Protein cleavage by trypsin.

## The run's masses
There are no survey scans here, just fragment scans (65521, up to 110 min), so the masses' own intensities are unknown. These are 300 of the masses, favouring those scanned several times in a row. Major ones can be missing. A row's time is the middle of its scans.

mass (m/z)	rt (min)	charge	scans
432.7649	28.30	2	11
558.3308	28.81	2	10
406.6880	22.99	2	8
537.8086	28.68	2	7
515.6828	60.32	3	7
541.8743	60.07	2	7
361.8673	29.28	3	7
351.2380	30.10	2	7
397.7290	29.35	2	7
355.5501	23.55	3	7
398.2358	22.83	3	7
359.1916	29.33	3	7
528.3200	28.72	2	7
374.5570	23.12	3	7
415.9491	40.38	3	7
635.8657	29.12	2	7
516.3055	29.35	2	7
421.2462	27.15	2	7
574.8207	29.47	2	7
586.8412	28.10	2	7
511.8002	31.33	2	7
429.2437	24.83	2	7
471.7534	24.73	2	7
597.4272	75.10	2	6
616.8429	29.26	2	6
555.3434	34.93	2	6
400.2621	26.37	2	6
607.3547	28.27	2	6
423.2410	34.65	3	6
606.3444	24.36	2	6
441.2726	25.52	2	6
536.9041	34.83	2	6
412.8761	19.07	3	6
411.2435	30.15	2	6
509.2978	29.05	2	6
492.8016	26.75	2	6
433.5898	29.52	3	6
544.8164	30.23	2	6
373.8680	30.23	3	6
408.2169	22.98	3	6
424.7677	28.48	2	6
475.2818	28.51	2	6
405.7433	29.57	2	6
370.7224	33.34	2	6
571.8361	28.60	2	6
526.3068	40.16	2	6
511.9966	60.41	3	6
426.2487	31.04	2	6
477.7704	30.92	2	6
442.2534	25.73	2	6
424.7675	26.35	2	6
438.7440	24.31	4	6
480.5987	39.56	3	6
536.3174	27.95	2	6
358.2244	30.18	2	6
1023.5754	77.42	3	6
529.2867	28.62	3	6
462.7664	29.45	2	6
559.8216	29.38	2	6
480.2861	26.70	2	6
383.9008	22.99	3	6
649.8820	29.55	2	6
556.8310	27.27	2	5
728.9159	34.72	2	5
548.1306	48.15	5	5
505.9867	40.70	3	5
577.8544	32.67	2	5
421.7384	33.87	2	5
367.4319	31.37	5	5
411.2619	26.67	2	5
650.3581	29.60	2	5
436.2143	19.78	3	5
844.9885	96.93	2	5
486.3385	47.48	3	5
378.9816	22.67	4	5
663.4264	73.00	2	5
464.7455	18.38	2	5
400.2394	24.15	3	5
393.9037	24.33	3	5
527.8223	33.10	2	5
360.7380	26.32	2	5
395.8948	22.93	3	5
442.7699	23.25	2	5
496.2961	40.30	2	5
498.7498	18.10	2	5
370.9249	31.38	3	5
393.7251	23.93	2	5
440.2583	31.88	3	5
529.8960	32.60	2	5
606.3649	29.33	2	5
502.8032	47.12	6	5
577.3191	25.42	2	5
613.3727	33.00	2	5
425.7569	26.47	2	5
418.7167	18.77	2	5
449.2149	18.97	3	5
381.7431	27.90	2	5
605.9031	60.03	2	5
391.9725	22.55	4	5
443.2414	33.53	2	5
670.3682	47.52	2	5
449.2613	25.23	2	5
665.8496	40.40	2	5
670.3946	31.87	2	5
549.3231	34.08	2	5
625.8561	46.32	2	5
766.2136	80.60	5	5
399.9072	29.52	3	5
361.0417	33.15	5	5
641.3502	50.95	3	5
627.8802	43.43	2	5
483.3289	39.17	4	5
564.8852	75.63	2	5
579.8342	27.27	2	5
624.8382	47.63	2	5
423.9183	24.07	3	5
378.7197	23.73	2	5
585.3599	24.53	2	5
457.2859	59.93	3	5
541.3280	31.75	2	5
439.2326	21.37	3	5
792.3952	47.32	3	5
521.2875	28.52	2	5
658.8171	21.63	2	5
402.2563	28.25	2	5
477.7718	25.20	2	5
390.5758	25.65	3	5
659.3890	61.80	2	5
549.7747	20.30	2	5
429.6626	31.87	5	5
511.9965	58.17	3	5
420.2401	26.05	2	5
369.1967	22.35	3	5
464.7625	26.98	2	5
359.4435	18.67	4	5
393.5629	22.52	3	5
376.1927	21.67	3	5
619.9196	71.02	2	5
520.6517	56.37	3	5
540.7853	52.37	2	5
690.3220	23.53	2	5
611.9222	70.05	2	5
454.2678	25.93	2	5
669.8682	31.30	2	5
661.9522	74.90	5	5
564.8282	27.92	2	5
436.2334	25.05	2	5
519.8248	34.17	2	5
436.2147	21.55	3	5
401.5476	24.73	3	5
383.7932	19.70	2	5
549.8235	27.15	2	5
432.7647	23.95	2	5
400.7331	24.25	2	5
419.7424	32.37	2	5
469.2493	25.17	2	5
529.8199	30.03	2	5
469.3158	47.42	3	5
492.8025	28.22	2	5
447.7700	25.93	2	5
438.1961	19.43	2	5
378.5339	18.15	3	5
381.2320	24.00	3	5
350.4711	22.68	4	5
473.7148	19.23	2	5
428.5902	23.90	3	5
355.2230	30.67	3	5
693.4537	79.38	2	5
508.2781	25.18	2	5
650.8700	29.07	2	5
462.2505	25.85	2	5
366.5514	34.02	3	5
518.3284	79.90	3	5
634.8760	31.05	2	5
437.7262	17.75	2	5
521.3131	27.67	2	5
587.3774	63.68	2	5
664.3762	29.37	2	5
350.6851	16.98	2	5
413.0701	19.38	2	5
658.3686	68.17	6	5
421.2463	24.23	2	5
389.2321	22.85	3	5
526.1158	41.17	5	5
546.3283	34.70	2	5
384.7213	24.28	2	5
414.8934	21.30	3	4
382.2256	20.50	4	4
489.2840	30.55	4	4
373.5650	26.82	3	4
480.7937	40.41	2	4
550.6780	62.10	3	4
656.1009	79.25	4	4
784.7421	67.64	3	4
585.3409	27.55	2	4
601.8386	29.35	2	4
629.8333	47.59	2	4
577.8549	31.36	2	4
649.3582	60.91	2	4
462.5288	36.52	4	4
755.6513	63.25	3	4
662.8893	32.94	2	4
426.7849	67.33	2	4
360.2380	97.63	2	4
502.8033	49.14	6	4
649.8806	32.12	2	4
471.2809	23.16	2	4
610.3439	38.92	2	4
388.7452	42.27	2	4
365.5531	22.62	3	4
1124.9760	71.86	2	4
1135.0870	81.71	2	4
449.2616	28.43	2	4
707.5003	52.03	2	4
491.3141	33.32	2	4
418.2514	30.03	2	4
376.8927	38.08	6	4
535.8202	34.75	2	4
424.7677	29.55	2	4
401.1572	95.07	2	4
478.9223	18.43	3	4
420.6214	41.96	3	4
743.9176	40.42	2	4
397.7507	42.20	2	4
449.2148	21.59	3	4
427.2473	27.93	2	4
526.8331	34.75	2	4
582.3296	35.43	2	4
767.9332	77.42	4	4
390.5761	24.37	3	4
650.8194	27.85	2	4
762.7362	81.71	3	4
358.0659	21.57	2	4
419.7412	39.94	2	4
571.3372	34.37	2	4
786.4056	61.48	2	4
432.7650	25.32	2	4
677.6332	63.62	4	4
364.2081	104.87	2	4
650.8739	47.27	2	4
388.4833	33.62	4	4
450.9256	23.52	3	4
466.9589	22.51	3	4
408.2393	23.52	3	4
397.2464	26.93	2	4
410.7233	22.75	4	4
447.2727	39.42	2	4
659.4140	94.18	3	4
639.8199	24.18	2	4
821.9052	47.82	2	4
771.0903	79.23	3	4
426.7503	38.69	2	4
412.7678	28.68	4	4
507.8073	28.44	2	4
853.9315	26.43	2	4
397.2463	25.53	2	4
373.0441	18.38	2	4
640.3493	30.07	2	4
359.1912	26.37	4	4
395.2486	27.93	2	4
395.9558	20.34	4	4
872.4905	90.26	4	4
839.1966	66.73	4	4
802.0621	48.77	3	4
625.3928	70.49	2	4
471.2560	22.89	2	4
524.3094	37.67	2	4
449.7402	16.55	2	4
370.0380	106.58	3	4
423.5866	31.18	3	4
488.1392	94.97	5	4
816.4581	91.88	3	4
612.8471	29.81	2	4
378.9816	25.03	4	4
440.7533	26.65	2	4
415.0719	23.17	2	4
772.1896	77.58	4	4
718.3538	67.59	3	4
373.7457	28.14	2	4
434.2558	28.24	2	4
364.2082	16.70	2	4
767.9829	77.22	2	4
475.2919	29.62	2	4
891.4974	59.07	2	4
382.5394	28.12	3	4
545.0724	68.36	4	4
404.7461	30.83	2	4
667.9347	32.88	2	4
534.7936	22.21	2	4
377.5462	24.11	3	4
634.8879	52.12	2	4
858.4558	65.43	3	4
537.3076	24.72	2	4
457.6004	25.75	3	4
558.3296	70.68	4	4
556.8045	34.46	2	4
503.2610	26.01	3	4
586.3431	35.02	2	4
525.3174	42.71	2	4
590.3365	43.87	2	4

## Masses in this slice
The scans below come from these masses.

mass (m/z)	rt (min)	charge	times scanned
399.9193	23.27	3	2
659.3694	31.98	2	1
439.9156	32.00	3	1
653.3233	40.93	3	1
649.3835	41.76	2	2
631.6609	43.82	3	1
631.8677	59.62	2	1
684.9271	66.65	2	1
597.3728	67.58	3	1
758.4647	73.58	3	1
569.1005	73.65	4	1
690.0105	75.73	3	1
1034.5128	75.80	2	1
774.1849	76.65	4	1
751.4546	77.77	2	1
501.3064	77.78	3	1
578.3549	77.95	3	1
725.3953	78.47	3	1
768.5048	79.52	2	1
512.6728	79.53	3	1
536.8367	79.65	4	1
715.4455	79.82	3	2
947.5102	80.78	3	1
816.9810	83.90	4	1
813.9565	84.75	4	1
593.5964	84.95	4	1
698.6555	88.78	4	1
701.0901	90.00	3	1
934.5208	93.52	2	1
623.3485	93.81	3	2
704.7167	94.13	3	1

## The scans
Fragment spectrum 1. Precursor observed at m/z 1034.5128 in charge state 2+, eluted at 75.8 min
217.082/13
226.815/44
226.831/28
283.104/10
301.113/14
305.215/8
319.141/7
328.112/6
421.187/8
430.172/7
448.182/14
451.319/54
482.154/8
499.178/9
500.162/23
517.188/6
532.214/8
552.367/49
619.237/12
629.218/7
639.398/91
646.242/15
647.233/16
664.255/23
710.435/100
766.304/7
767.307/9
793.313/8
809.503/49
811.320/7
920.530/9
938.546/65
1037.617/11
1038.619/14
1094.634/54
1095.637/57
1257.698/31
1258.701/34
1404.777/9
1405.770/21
Peptide call: SEEGNFFYGVEVASTK(tmtpro), probability 99%
Fragment matches: 217.082 (b2), 283.104 (internal EGN-18), 301.113 (internal EGN), 305.215 (tag ion), 319.141 (internal GNF), 328.112 (b3-18), 448.182 (internal EGNF), 451.319 (y1), 499.178 (b5-18), 500.162 (b5-17), 517.188 (b5), 552.367 (y2), 639.398 (y3), 646.242 (b6-18), 647.233 (b6-17), 664.255 (b6), 710.435 (y4), 793.313 (b7-18), 809.503 (y5), 811.320 (b7), 920.530 (y6-18), 938.546 (y6), 1037.617 (y7), 1038.619 (y7+i), 1094.634 (y8), 1095.637 (y8+i), 1257.698 (y9), 1258.701 (y9+i), 1404.777 (y10)

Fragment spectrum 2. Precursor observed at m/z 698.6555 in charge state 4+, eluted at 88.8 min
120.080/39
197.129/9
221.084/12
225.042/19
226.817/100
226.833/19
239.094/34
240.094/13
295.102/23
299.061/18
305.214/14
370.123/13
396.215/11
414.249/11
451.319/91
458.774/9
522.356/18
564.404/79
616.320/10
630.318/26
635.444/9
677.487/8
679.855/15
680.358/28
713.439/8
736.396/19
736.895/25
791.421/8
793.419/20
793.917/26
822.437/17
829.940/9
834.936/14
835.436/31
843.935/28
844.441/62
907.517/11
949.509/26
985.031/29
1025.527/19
Peptide call: (tmtpro)-TGAQEYAPHVINTPLAFLIK(tmtpro), probability 99%
Fragment matches: 120.080 (imm F), 305.214 (tag ion), 451.319 (y1), 564.404 (y2), 630.318 (b9(2+)), 677.487 (y3), 679.855 (b10(2+)), 736.396 (b11(2+)), 736.895 (b11(2+)+i), 791.421 (b5), 793.419 (b12(2+)), 793.917 (b12(2+)+i), 834.936 (b13-18(2+)), 843.935 (b13(2+)), 1025.527 (b7)

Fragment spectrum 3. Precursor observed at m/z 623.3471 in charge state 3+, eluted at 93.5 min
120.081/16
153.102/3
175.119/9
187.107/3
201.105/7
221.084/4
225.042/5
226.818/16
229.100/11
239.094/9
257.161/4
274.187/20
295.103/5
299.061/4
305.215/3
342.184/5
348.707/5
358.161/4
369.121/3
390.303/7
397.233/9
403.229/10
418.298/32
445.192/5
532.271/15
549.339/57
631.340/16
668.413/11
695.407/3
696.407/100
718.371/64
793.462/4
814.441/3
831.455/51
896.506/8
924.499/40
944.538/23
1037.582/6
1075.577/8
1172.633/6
Peptide call: (tmtpro)-IMFPMIISVEEVR, probability 99%
Fragment matches: 120.081 (imm F), 175.119 (y1), 187.107 (internal SV), 201.105 (internal PM-28), 229.100 (internal PM), 257.161 (y2-17), 274.187 (y2), 305.215 (tag ion), 342.184 (internal PMI), 358.161 (internal VEE), 390.303 (a1), 403.229 (y3), 418.298 (b1), 445.192 (internal SVEE), 532.271 (y4), 549.339 (b2), 631.340 (y5), 668.413 (a3), 696.407 (b3), 718.371 (y6), 793.462 (b4), 831.455 (y7), 896.506 (a5), 924.499 (b5), 944.538 (y8), 1037.582 (b6), 1075.577 (y9), 1172.633 (y10)

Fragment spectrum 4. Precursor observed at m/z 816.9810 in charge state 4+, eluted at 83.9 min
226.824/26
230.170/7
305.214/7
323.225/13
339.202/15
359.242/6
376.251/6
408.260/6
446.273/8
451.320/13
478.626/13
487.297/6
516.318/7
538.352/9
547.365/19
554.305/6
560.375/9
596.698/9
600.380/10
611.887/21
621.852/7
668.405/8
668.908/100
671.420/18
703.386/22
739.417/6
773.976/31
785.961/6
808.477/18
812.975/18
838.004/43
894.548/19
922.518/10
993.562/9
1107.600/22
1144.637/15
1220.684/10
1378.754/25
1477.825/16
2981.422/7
Peptide call: (tmtpro)-AALTK(tmtpro)ENPLQIVGTINANHALLAQR, probability 99%
Fragment matches: 305.214 (tag ion), 339.202 (internal PLQ), 376.251 (b1), 487.297 (y4), 547.365 (b5(2+)), 554.305 (y10(2+)), 560.375 (b3), 600.380 (y5), 611.887 (b6(2+)), 668.908 (b7(2+)), 671.420 (y6), 739.417 (y14(2+)), 773.976 (b9(2+)), 808.477 (y7), 838.004 (b10(2+)), 894.548 (b11(2+)), 922.518 (y8), 993.562 (y9), 1107.600 (y10), 1220.684 (y11), 1378.754 (y13), 1477.825 (y14)

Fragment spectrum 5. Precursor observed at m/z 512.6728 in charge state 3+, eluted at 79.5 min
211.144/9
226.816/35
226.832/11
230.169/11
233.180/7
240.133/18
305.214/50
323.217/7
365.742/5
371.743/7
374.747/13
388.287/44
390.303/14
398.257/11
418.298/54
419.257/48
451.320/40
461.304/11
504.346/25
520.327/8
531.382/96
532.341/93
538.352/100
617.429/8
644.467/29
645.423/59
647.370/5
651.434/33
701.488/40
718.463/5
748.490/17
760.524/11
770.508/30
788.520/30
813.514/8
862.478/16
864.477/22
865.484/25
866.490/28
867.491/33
Peptide call: (tmtpro)-ILIGSPLSK(tmtpro), probability 99%
Fragment matches: 211.144 (internal PL), 305.214 (tag ion), 365.742 (y4-18(2+)), 374.747 (y4(2+)), 390.303 (a1), 418.298 (b1), 451.320 (y1), 531.382 (b2), 538.352 (y2), 644.467 (b3), 651.434 (y3), 701.488 (b4), 748.490 (y4), 760.524 (a5), 770.508 (b5-18), 788.520 (b5)

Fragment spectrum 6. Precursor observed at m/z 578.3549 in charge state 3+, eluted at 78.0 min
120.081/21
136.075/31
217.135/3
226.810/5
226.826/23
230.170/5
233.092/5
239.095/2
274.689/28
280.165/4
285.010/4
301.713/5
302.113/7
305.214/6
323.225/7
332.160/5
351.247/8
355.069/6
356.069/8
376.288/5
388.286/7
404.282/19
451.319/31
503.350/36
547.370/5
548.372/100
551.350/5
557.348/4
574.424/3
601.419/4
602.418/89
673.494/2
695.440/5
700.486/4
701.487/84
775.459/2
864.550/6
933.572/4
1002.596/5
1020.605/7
Peptide call: (tmtpro)-VVVVYSSFPK(tmtpro), probability 99%
Fragment matches: 120.081 (imm F), 136.075 (imm Y), 274.689 (y2(2+)), 305.214 (tag ion), 332.160 (internal SFP), 376.288 (a1), 404.282 (b1), 451.319 (y1), 503.350 (b2), 548.372 (y2), 574.424 (a3), 602.418 (b3), 673.494 (a4), 695.440 (y3), 701.487 (b4), 864.550 (b5), 933.572 (b6-18), 1020.605 (b7-18)

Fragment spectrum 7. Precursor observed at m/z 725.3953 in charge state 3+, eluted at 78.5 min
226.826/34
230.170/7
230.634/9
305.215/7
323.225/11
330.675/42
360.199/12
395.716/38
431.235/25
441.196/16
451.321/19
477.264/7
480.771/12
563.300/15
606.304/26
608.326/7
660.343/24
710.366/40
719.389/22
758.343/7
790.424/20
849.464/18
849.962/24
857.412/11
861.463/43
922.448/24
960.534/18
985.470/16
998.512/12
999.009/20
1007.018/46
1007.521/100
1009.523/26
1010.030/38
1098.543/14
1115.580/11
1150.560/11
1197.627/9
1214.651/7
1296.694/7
Peptide call: (tmtpro)-GDEIAAVVLQVDAERER, probability 99%
Fragment matches: 230.634 (y3(2+)), 305.215 (tag ion), 330.675 (y5(2+)), 477.264 (b2), 606.304 (b3), 660.343 (y5), 719.389 (b4), 758.343 (y6-17), 790.424 (b5), 849.464 (y15(2+)), 849.962 (y15(2+)+i), 857.412 (y7-17), 861.463 (b6), 960.534 (b7), 985.470 (y8-17), 1098.543 (y9-17), 1115.580 (y9), 1197.627 (y10-17), 1214.651 (y10), 1296.694 (y11-17)

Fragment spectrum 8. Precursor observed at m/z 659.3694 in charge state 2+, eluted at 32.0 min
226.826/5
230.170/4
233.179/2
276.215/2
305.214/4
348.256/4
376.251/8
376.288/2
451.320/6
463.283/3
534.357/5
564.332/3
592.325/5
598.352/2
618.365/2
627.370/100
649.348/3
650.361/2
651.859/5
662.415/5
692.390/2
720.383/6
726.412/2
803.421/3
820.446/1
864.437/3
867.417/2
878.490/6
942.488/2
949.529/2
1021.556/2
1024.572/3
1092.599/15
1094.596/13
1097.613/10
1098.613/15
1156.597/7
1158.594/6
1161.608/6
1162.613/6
Peptide call: (tmtpro)-ASEGAM(ox)K(tmtpro), probability 99%
Fragment matches: 305.214 (tag ion), 348.256 (a1), 376.251 (b1), 451.320 (y1), 463.283 (b2), 534.357 (y2-64), 564.332 (a3), 592.325 (b3), 598.352 (y2), 627.370 (precursor-64(2+)), 649.348 (b4), 650.361 (precursor-18(2+)), 662.415 (y4-64), 692.390 (a5), 720.383 (b5), 726.412 (y4), 803.421 (b6-64), 867.417 (b6), 878.490 (y6-64), 942.488 (y6)

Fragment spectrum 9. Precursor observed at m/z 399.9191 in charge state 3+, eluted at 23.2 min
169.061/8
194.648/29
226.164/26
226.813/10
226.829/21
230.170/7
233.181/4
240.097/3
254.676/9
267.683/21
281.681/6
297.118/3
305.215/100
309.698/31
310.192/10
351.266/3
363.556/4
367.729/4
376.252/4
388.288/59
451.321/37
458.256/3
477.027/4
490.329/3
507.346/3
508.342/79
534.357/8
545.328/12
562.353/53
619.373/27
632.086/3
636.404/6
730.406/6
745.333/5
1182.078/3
Peptide call: (tmtpro)-AAATAGK(tmtpro), probability 90%
Fragment matches: 226.164 (y1(2+)), 254.676 (y2(2+)), 281.681 (y3-17(2+)), 305.215 (tag ion), 376.252 (b1), 451.321 (y1), 490.329 (a3), 508.342 (y2), 562.353 (y3-17), 619.373 (b4)

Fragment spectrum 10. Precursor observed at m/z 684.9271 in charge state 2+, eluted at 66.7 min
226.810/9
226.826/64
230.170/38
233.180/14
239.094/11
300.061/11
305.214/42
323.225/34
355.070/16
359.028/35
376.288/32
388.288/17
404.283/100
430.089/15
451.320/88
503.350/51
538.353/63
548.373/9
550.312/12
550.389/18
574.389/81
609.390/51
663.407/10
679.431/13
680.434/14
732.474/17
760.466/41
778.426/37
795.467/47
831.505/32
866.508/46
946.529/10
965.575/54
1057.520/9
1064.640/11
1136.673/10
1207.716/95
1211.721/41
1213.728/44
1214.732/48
Peptide call: (tmtpro)-VVAWASK(tmtpro), probability 99%
Fragment matches: 305.214 (tag ion), 376.288 (a1), 404.283 (b1), 451.320 (y1), 503.350 (b2), 538.353 (y2), 574.389 (b3), 609.390 (y3), 732.474 (a4), 760.466 (b4), 795.467 (y4), 831.505 (b5), 866.508 (y5), 965.575 (y6)

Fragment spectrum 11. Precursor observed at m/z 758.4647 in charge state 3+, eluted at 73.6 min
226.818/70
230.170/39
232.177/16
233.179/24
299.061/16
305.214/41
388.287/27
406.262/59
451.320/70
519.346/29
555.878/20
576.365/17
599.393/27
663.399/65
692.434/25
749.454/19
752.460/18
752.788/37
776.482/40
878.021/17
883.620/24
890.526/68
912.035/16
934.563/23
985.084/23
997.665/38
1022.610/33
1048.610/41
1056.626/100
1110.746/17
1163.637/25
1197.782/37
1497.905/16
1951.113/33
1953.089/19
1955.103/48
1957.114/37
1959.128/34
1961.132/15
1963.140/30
Peptide call: (tmtpro)-TLGSINWSLNK(tmtpro)K(tmtpro), probability 99%
Fragment matches: 305.214 (tag ion), 406.262 (b1), 451.320 (y1), 519.346 (b2), 555.878 (y4(2+)), 576.365 (b3), 599.393 (y5(2+)), 663.399 (b4), 692.434 (y6(2+)), 749.454 (y7(2+)), 752.460 (precursor-18(3+)), 752.788 (precursor-17(3+)), 776.482 (b5), 878.021 (y10(2+)), 883.620 (y2), 890.526 (b6), 912.035 (b11(2+)), 934.563 (y11(2+)), 997.665 (y3), 1110.746 (y4), 1163.637 (b8), 1197.782 (y5), 1497.905 (y7)

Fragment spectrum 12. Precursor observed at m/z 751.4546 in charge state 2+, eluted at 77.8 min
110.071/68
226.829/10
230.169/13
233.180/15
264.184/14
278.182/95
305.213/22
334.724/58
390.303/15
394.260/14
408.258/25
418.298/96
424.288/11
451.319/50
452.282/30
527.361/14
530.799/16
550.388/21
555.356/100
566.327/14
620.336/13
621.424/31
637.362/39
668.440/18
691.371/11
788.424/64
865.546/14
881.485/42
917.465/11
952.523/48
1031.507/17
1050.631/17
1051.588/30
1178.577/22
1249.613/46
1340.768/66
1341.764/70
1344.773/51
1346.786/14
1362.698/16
Peptide call: (tmtpro)-FGGALMAVK(tmtpro), probability 99%
Fragment matches: 305.213 (tag ion), 424.288 (a1), 451.319 (y1), 452.282 (b1), 550.388 (y2), 566.327 (b3), 621.424 (y3), 637.362 (b4), 865.546 (y5), 881.485 (b6), 952.523 (b7), 1050.631 (y8), 1051.588 (b8)
Probable co-eluting peptide: (tmtpro)-IHLFMGGVGNDGHIAFNEPASSLASR, 4+, precursor 751.14. Ions: 555.356 (b2), 620.336 (y6), 668.440 (b3), 691.371 (y7), 788.424 (y8), 917.465 (y9), 1031.507 (y10), 1178.577 (y11), 1249.613 (y12), 1362.698 (y13)

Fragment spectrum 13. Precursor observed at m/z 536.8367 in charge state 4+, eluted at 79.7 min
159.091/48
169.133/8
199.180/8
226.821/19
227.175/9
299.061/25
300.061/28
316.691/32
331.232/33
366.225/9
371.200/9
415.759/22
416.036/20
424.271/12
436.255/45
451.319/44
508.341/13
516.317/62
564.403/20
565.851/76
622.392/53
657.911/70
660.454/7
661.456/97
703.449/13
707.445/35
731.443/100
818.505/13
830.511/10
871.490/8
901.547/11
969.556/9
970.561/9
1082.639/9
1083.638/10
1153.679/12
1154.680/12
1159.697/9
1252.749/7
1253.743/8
Peptide call: (tmtpro)-MVPVVALVGRPNVGK(tmtpro), probability 99%
Fragment matches: 436.255 (b1), 451.319 (y1), 508.341 (y2), 516.317 (y7(2+)), 565.851 (y8(2+)), 622.392 (y9(2+)), 657.911 (y10(2+)), 703.449 (a4), 707.445 (y11(2+)), 731.443 (b4), 818.505 (y5), 830.511 (b5), 901.547 (b6)

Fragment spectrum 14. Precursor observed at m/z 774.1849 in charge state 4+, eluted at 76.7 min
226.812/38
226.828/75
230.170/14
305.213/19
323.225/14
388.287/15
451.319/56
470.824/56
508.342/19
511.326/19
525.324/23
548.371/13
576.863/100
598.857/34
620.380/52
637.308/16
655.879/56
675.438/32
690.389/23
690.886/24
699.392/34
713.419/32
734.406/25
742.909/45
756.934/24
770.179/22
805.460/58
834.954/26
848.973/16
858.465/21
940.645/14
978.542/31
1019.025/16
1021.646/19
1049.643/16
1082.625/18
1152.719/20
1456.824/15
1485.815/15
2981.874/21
Peptide call: (tmtpro)-RITFAGVFNSSPSWSPDGK(tmtpro)K(tmtpro), probability 99%
Fragment matches: 305.213 (tag ion), 451.319 (y1), 470.824 (y3(2+)), 525.324 (b7(2+)), 576.863 (y5(2+)), 598.857 (b8(2+)), 620.380 (y6(2+)), 655.879 (b9(2+)), 690.389 (b10-18(2+)), 690.886 (b10-17(2+)), 699.392 (b10(2+)), 713.419 (y7(2+)), 742.909 (b11(2+)), 756.934 (y8(2+)), 805.460 (y9(2+)), 834.954 (b13(2+)), 848.973 (y10(2+)), 940.645 (y3), 1021.646 (a7), 1049.643 (b7), 1152.719 (y5)

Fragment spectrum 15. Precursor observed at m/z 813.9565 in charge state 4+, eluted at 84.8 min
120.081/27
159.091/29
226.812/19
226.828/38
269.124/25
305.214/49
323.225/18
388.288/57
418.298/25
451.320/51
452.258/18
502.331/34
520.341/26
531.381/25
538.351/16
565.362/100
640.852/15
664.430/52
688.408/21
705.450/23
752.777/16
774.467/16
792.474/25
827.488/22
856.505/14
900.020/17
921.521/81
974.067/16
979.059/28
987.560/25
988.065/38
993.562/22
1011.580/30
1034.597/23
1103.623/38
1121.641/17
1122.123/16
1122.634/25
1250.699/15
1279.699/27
Peptide call: (tmtpro)-LLSSSELSFWSK(tmtpro)PGNPSYVNK(tmtpro), probability 99%
Fragment matches: 120.081 (imm F), 159.091 (imm W), 269.124 (internal PGN), 305.214 (tag ion), 418.298 (b1), 451.320 (y1), 502.331 (internal SK(tmtpro)-18), 520.341 (internal SK(tmtpro)), 531.381 (b2), 565.362 (y2), 664.430 (y3), 705.450 (b4), 774.467 (b5-18), 792.474 (b5), 827.488 (y4), 856.505 (y10(2+)), 900.020 (y11(2+)), 921.521 (b6), 979.059 (b12-17(2+)), 987.560 (b12(2+)), 988.065 (b12(2+)+i), 993.562 (y6-18), 1011.580 (y6), 1034.597 (b7), 1103.623 (b8-18), 1121.641 (b8), 1250.699 (b9-18), 1279.699 (y9)

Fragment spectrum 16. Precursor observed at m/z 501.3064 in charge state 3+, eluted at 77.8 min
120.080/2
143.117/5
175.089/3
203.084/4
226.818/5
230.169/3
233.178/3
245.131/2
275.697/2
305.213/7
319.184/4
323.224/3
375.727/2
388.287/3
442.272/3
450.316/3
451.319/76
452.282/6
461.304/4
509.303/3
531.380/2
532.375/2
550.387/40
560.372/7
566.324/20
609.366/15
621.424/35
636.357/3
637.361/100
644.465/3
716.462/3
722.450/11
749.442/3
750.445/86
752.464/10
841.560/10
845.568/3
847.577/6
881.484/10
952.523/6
Same neutral mass as scan 12, at another charge and at about the same time. The peaks in common include that scan's b1, b3, b4, b6, b7, y1, y2 and y3.
Peptide call: (tmtpro)-FGGALMAVK(tmtpro), probability 99%
Fragment matches: 120.080 (imm F), 175.089 (internal MA-28), 203.084 (internal MA), 245.131 (internal LM), 275.697 (y2(2+)), 305.213 (tag ion), 451.319 (y1), 452.282 (b1), 509.303 (b2), 532.375 (y2-18), 550.387 (y2), 566.324 (b3), 609.366 (a4), 621.424 (y3), 637.361 (b4), 722.450 (a5), 750.445 (b5), 752.464 (y4), 881.484 (b6), 952.523 (b7)

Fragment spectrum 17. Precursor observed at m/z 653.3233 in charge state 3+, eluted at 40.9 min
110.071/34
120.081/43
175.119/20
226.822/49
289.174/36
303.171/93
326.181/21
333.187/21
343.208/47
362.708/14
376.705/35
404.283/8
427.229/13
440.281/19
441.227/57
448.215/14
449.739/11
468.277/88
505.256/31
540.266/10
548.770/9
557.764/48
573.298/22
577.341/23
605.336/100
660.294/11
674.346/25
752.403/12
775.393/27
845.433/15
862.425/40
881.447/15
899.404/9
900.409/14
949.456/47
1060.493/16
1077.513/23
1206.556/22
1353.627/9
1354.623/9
Peptide call: (tmtpro)-YHFEQSSTTTQ(deam)PAR, probability 98%
Fragment matches: 110.071 (imm H), 120.081 (imm F), 175.119 (y1), 303.171 (b2(2+)), 326.181 (y3-17), 343.208 (y3), 376.705 (b3(2+)), 440.281 (a1), 441.227 (b4(2+)), 468.277 (b1), 505.256 (b5(2+)), 548.770 (b6(2+)), 573.298 (y5), 577.341 (a2), 605.336 (b2), 674.346 (y6), 752.403 (b3), 775.393 (y7), 862.425 (y8), 881.447 (b4), 949.456 (y9), 1060.493 (y10-17), 1077.513 (y10), 1206.556 (y11), 1353.627 (y12), 1354.623 (y12+i)

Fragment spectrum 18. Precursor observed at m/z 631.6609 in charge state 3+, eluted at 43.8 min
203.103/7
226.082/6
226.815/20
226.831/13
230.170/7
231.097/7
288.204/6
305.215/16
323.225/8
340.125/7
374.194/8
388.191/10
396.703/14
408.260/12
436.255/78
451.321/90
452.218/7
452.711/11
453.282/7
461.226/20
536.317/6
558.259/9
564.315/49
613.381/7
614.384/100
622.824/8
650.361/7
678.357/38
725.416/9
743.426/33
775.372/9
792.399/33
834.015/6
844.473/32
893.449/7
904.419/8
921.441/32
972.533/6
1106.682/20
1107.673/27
Peptide call: (tmtpro)-MQNNEQTEYK(tmtpro), probability 99%
Fragment matches: 203.103 (internal TE-28), 231.097 (internal TE), 305.215 (tag ion), 408.260 (a1), 436.255 (b1), 451.321 (y1), 536.317 (a2), 564.315 (b2), 614.384 (y2), 650.361 (a3), 678.357 (b3), 725.416 (y3-18), 743.426 (y3), 775.372 (b4-17), 792.399 (b4), 844.473 (y4), 893.449 (a5), 904.419 (b5-17), 921.441 (b5), 972.533 (y5)

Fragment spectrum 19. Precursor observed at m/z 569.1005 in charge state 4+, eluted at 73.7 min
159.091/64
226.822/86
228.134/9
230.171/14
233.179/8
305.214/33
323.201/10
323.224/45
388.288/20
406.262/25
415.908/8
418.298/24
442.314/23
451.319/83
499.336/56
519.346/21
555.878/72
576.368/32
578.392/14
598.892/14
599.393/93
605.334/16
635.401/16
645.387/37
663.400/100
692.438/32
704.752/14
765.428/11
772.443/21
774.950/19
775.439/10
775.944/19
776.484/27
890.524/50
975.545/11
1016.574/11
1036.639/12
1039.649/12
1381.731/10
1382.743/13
Same neutral mass as scan 11, at another charge and at about the same time. Shared peaks include that scan's b3, b4, b5, b6, y1, y4(2+), y5(2+) and y6(2+).
Peptide call: (tmtpro)-TLGSINWSLNK(tmtpro)K(tmtpro), probability 99%
Fragment matches: 159.091 (imm W), 228.134 (internal IN), 305.214 (tag ion), 406.262 (b1), 442.314 (y2(2+)), 451.319 (y1), 499.336 (y3(2+)), 519.346 (b2), 555.878 (y4(2+)), 576.368 (b3), 599.393 (y5(2+)), 635.401 (a4), 645.387 (b4-18), 663.400 (b4), 692.438 (y6(2+)), 776.484 (b5), 890.524 (b6)

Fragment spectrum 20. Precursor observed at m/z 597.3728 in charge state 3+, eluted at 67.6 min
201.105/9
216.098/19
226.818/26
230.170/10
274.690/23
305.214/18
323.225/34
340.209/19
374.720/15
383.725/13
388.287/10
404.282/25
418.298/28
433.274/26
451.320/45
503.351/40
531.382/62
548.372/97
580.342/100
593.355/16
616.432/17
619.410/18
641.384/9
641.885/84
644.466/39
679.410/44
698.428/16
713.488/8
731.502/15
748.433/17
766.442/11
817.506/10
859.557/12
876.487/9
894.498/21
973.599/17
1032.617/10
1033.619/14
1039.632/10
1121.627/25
Peptide call: (tmtpro)-LLISQNPTAPK(tmtpro), probability 99%
Fragment matches: 274.690 (y2(2+)), 305.214 (tag ion), 418.298 (b1), 451.320 (y1), 531.382 (b2), 548.372 (y2), 619.410 (y3), 644.466 (b3), 713.488 (b4-18), 731.502 (b4), 817.506 (y5), 859.557 (b5), 973.599 (b6)

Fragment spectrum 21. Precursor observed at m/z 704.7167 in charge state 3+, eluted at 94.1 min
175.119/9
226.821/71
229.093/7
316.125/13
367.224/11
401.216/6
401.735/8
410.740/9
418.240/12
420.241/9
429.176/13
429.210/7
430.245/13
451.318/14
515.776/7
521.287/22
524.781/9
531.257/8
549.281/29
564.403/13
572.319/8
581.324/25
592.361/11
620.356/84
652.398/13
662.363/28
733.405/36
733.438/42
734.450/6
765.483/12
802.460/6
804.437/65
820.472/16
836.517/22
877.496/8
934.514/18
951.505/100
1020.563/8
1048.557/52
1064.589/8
Peptide call: (tmtpro)-DTVLSGGNIFAALMTAAR, probability 99%
Fragment matches: 175.119 (y1), 229.093 (internal GGN), 316.125 (internal SGGN), 401.216 (y4-17), 418.240 (y4), 420.241 (b1), 521.287 (b2), 549.281 (y5), 592.361 (a3), 620.356 (b3), 662.363 (y6), 733.405 (y7), 733.438 (b4), 802.460 (b5-18), 804.437 (y8), 820.472 (b5), 877.496 (b6), 934.514 (b7), 951.505 (y9), 1020.563 (a8), 1048.557 (b8), 1064.589 (y10)

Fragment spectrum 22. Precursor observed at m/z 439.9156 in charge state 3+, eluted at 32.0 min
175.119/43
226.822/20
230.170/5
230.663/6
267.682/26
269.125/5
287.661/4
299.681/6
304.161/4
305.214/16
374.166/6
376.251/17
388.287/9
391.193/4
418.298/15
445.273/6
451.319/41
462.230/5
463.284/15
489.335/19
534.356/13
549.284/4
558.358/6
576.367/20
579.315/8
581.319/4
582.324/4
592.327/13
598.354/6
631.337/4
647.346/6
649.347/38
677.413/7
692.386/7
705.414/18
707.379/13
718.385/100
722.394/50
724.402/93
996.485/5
Same neutral mass as scan 8, at another charge and at about the same time. Recurring here: that scan's b1, b2, b3, b4, y1 and y2.
Peptide call: (tmtpro)-ASEGAM(ox)K(tmtpro), probability 99%
Fragment matches: 267.682 (y2-64(2+)), 299.681 (y2(2+)), 305.214 (tag ion), 376.251 (b1), 445.273 (b2-18), 451.319 (y1), 463.284 (b2), 534.356 (y2-64), 592.327 (b3), 598.354 (y2), 631.337 (b4-18), 649.347 (b4)

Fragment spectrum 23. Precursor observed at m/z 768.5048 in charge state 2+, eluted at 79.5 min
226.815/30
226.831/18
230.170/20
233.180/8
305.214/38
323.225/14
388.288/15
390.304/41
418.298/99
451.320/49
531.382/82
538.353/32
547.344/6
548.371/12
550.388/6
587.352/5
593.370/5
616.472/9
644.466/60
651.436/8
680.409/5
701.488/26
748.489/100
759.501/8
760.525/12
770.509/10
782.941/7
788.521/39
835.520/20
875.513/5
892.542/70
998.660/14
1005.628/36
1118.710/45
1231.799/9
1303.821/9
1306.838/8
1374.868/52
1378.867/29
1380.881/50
Same neutral mass as scan 5, in a different charge state and at about the same time. Shared peaks include scan 5's b2, b3, b4, b5, y1, y2, y3 and y4.
Peptide call: (tmtpro)-ILIGSPLSK(tmtpro), probability 99%
Fragment matches: 305.214 (tag ion), 390.304 (a1), 418.298 (b1), 451.320 (y1), 531.382 (b2), 538.353 (y2), 616.472 (a3), 644.466 (b3), 651.436 (y3), 701.488 (b4), 748.489 (y4), 759.501 (precursor-18(2+)), 760.525 (a5), 770.509 (b5-18), 788.521 (b5), 835.520 (y5), 875.513 (y6-17), 892.542 (y6), 998.660 (b7), 1005.628 (y7), 1118.710 (y8)

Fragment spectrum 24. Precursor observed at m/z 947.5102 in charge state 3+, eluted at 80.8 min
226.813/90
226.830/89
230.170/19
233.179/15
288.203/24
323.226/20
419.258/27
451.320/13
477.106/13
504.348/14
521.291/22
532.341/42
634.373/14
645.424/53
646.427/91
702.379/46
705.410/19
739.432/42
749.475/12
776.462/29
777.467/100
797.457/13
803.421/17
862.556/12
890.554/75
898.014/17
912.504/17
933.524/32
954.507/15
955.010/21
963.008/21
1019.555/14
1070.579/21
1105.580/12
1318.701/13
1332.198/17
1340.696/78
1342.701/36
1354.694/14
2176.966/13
Peptide call: (tmtpro)-TDLALDEWDK(tmtpro)EITPSTELR, probability 99%
Fragment matches: 288.203 (y2), 521.291 (b2), 634.373 (b3), 702.379 (y6), 705.410 (b4), 739.432 (y10(2+)), 803.421 (y7), 933.524 (b6), 954.507 (y13(2+)), 955.010 (y13(2+)+i), 963.008 (b11(2+)), 1019.555 (b12(2+))

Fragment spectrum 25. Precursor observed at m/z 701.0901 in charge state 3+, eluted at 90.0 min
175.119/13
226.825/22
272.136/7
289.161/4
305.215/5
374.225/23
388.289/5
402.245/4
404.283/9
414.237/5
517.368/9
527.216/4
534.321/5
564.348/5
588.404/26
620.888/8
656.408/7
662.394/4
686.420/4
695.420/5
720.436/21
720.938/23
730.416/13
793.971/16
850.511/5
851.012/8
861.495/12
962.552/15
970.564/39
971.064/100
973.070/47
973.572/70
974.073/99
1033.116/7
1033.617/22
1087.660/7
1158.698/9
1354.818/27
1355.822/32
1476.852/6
Peptide call: (tmtpro)-GATGRPVALLAQFLLNR, probability 99%
Fragment matches: 175.119 (y1), 272.136 (y2-17), 289.161 (y2), 305.215 (tag ion), 374.225 (b5(2+)), 402.245 (y3), 414.237 (b6-17(2+)), 534.321 (b3), 564.348 (b9(2+)), 620.888 (b10(2+)), 656.408 (b11(2+)), 662.394 (y5), 695.420 (precursor-17(3+)), 720.436 (b12(2+)), 720.938 (b12(2+)+i), 730.416 (b5-17), 793.971 (b13(2+)), 850.511 (b14(2+)), 851.012 (b14(2+)+i), 861.495 (y7), 1087.660 (y9), 1158.698 (y10), 1354.818 (y12), 1355.822 (y12+i)

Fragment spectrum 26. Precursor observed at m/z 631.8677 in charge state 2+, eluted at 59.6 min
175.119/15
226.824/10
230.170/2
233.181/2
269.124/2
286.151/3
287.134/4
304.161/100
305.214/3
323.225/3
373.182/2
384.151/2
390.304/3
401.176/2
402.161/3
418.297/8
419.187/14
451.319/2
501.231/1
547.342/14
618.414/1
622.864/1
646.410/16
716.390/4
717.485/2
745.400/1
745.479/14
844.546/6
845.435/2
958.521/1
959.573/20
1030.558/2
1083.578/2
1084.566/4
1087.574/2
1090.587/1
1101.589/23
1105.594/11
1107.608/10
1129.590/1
Peptide call: (tmtpro)-LEVVVN(deam)ER, probability 99%
Fragment matches: 175.119 (y1), 286.151 (y2-18), 287.134 (y2-17), 304.161 (y2), 305.214 (tag ion), 390.304 (a1), 401.176 (y3-18), 402.161 (y3-17), 418.297 (b1), 419.187 (y3), 501.231 (y4-17), 547.342 (b2), 618.414 (a3), 622.864 (precursor-18(2+)), 646.410 (b3), 716.390 (y6), 717.485 (a4), 745.479 (b4), 844.546 (b5), 845.435 (y7), 959.573 (b6)

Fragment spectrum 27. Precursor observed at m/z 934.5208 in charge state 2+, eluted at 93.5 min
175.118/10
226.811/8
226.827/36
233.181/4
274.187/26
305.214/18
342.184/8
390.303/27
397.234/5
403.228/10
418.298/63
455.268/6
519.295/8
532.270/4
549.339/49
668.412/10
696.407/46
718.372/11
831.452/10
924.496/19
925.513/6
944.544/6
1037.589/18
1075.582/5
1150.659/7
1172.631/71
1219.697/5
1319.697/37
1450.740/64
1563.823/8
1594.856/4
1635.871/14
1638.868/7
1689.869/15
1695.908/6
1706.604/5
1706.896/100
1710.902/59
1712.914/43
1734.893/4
The same neutral mass as scan 3, in a different charge state and at about the same time. The peaks in common include that scan's y2, y3, y4, y6, y7, y8, y9 and y10.
Peptide call: (tmtpro)-IMFPMIISVEEVR, probability 99%
Fragment matches: 175.118 (y1), 274.187 (y2), 305.214 (tag ion), 342.184 (internal PMI), 390.303 (a1), 403.228 (y3), 418.298 (b1), 455.268 (internal PMII), 532.270 (y4), 549.339 (b2), 668.412 (a3), 696.407 (b3), 718.372 (y6), 831.452 (y7), 924.496 (b5), 925.513 (precursor-18(2+)), 944.544 (y8), 1037.589 (b6), 1075.582 (y9), 1150.659 (b7), 1172.631 (y10), 1219.697 (b8-18), 1319.697 (y11), 1450.740 (y12), 1594.856 (b11)

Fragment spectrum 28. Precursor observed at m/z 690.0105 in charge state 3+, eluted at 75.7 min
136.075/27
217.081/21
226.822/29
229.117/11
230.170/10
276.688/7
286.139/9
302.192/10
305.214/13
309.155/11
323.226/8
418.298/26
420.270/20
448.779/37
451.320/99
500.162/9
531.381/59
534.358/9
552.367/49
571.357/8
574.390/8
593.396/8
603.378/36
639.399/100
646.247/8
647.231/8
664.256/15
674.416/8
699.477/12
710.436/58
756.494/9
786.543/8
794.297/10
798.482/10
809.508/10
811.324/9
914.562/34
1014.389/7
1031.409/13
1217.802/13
Same neutral mass as scan 1, in a different charge state and at about the same time. The peaks in common include that scan's b2, b6, b7, y1, y2, y3, y4 and y5.
Peptide call: SEEGNFFYGVEVASTK(tmtpro), probability 99%
Fragment matches: 136.075 (imm Y), 217.081 (b2), 229.117 (internal VE), 276.688 (y2(2+)), 286.139 (internal GVE), 305.214 (tag ion), 451.320 (y1), 500.162 (b5-17), 534.358 (y2-18), 552.367 (y2), 639.399 (y3), 646.247 (b6-18), 647.231 (b6-17), 664.256 (b6), 710.436 (y4), 794.297 (b7-17), 809.508 (y5), 811.324 (b7), 1014.389 (b9-17), 1031.409 (b9)

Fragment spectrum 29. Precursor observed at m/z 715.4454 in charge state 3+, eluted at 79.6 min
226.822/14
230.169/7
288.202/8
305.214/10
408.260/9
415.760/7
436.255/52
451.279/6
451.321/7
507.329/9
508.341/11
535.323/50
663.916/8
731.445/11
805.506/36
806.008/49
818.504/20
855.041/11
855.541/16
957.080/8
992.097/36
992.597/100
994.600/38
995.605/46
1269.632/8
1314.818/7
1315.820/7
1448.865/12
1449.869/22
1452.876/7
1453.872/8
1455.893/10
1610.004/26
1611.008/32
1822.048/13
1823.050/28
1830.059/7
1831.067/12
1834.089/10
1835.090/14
The same neutral mass as scan 13, in a different charge state and at about the same time. Shared peaks include that scan's b1, b4, y1, y2 and y5.
Peptide call: (tmtpro)-MVPVVALVGRPNVGK(tmtpro), probability 99%
Fragment matches: 305.214 (tag ion), 408.260 (a1), 436.255 (b1), 451.321 (y1), 507.329 (a2), 508.341 (y2), 535.323 (b2), 663.916 (b10(2+)), 731.445 (b4), 805.506 (y13(2+)), 806.008 (y13(2+)+i), 818.504 (y5), 855.041 (y14(2+)), 855.541 (y14(2+)+i), 1314.818 (y10), 1315.820 (y10+i), 1610.004 (y13), 1611.008 (y13+i)

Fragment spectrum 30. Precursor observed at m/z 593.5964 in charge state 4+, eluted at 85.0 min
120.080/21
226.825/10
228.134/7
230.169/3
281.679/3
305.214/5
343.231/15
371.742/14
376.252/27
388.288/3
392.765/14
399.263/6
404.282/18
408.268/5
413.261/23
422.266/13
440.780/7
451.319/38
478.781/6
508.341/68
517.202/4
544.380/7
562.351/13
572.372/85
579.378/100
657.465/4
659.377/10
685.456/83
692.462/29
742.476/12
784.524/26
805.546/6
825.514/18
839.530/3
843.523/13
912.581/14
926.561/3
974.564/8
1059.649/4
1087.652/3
Peptide call: (tmtpro)-APVIVQFSNGGASFIAGK(tmtpro), probability 99%
Fragment matches: 120.080 (imm F), 228.134 (internal VQ), 281.679 (y3-17(2+)), 305.214 (tag ion), 376.252 (b1), 451.319 (y1), 508.341 (y2), 544.380 (a3), 562.351 (y3-17), 572.372 (b3), 579.378 (y3), 657.465 (a4), 685.456 (b4), 692.462 (y4), 784.524 (b5), 839.530 (y5), 912.581 (b6), 926.561 (y6), 1059.649 (b7)

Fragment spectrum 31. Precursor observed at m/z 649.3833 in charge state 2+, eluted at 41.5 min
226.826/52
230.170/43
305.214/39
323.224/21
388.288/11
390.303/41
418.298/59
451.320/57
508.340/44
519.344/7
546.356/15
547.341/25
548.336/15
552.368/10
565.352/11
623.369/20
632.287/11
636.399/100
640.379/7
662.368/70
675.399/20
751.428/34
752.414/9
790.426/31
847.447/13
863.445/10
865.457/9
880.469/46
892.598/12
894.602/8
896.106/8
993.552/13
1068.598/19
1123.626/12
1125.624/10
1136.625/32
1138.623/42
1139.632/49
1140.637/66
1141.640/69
Peptide call: (tmtpro)-IEGADGK(tmtpro), probability 98%
Fragment matches: 305.214 (tag ion), 390.303 (a1), 418.298 (b1), 451.320 (y1), 508.340 (y2), 519.344 (a2), 547.341 (b2), 623.369 (y3), 640.379 (precursor-18(2+)), 675.399 (b4), 751.428 (y5), 790.426 (b5), 847.447 (b6), 863.445 (y6-17), 880.469 (y6)

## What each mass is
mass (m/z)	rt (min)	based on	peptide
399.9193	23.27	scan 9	(tmtpro)-AAATAGK(tmtpro)
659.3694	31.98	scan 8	(tmtpro)-ASEGAM(ox)K(tmtpro)
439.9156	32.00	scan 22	(tmtpro)-ASEGAM(ox)K(tmtpro)
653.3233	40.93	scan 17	(tmtpro)-YHFEQSSTTTQ(deam)PAR
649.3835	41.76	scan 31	(tmtpro)-IEGADGK(tmtpro)
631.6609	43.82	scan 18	(tmtpro)-MQNNEQTEYK(tmtpro)
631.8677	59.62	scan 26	(tmtpro)-LEVVVN(deam)ER
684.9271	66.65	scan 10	(tmtpro)-VVAWASK(tmtpro)
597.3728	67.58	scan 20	(tmtpro)-LLISQNPTAPK(tmtpro)
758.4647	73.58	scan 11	(tmtpro)-TLGSINWSLNK(tmtpro)K(tmtpro)
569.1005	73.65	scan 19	(tmtpro)-TLGSINWSLNK(tmtpro)K(tmtpro)
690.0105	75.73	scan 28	SEEGNFFYGVEVASTK(tmtpro)
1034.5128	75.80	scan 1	SEEGNFFYGVEVASTK(tmtpro)
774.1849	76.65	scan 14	(tmtpro)-RITFAGVFNSSPSWSPDGK(tmtpro)K(tmtpro)
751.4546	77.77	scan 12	(tmtpro)-FGGALMAVK(tmtpro)
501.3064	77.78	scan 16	(tmtpro)-FGGALMAVK(tmtpro)
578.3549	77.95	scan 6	(tmtpro)-VVVVYSSFPK(tmtpro)
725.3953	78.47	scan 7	(tmtpro)-GDEIAAVVLQVDAERER
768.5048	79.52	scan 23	(tmtpro)-ILIGSPLSK(tmtpro)
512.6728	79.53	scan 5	(tmtpro)-ILIGSPLSK(tmtpro)
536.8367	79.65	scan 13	(tmtpro)-MVPVVALVGRPNVGK(tmtpro)
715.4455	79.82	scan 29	(tmtpro)-MVPVVALVGRPNVGK(tmtpro)
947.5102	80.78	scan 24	(tmtpro)-TDLALDEWDK(tmtpro)EITPSTELR
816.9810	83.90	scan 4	(tmtpro)-AALTK(tmtpro)ENPLQIVGTINANHALLAQR
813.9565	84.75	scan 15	(tmtpro)-LLSSSELSFWSK(tmtpro)PGNPSYVNK(tmtpro)
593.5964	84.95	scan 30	(tmtpro)-APVIVQFSNGGASFIAGK(tmtpro)
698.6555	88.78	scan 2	(tmtpro)-TGAQEYAPHVINTPLAFLIK(tmtpro)
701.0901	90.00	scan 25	(tmtpro)-GATGRPVALLAQFLLNR
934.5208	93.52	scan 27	(tmtpro)-IMFPMIISVEEVR
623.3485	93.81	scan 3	(tmtpro)-IMFPMIISVEEVR
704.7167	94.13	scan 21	(tmtpro)-DTVLSGGNIFAALMTAAR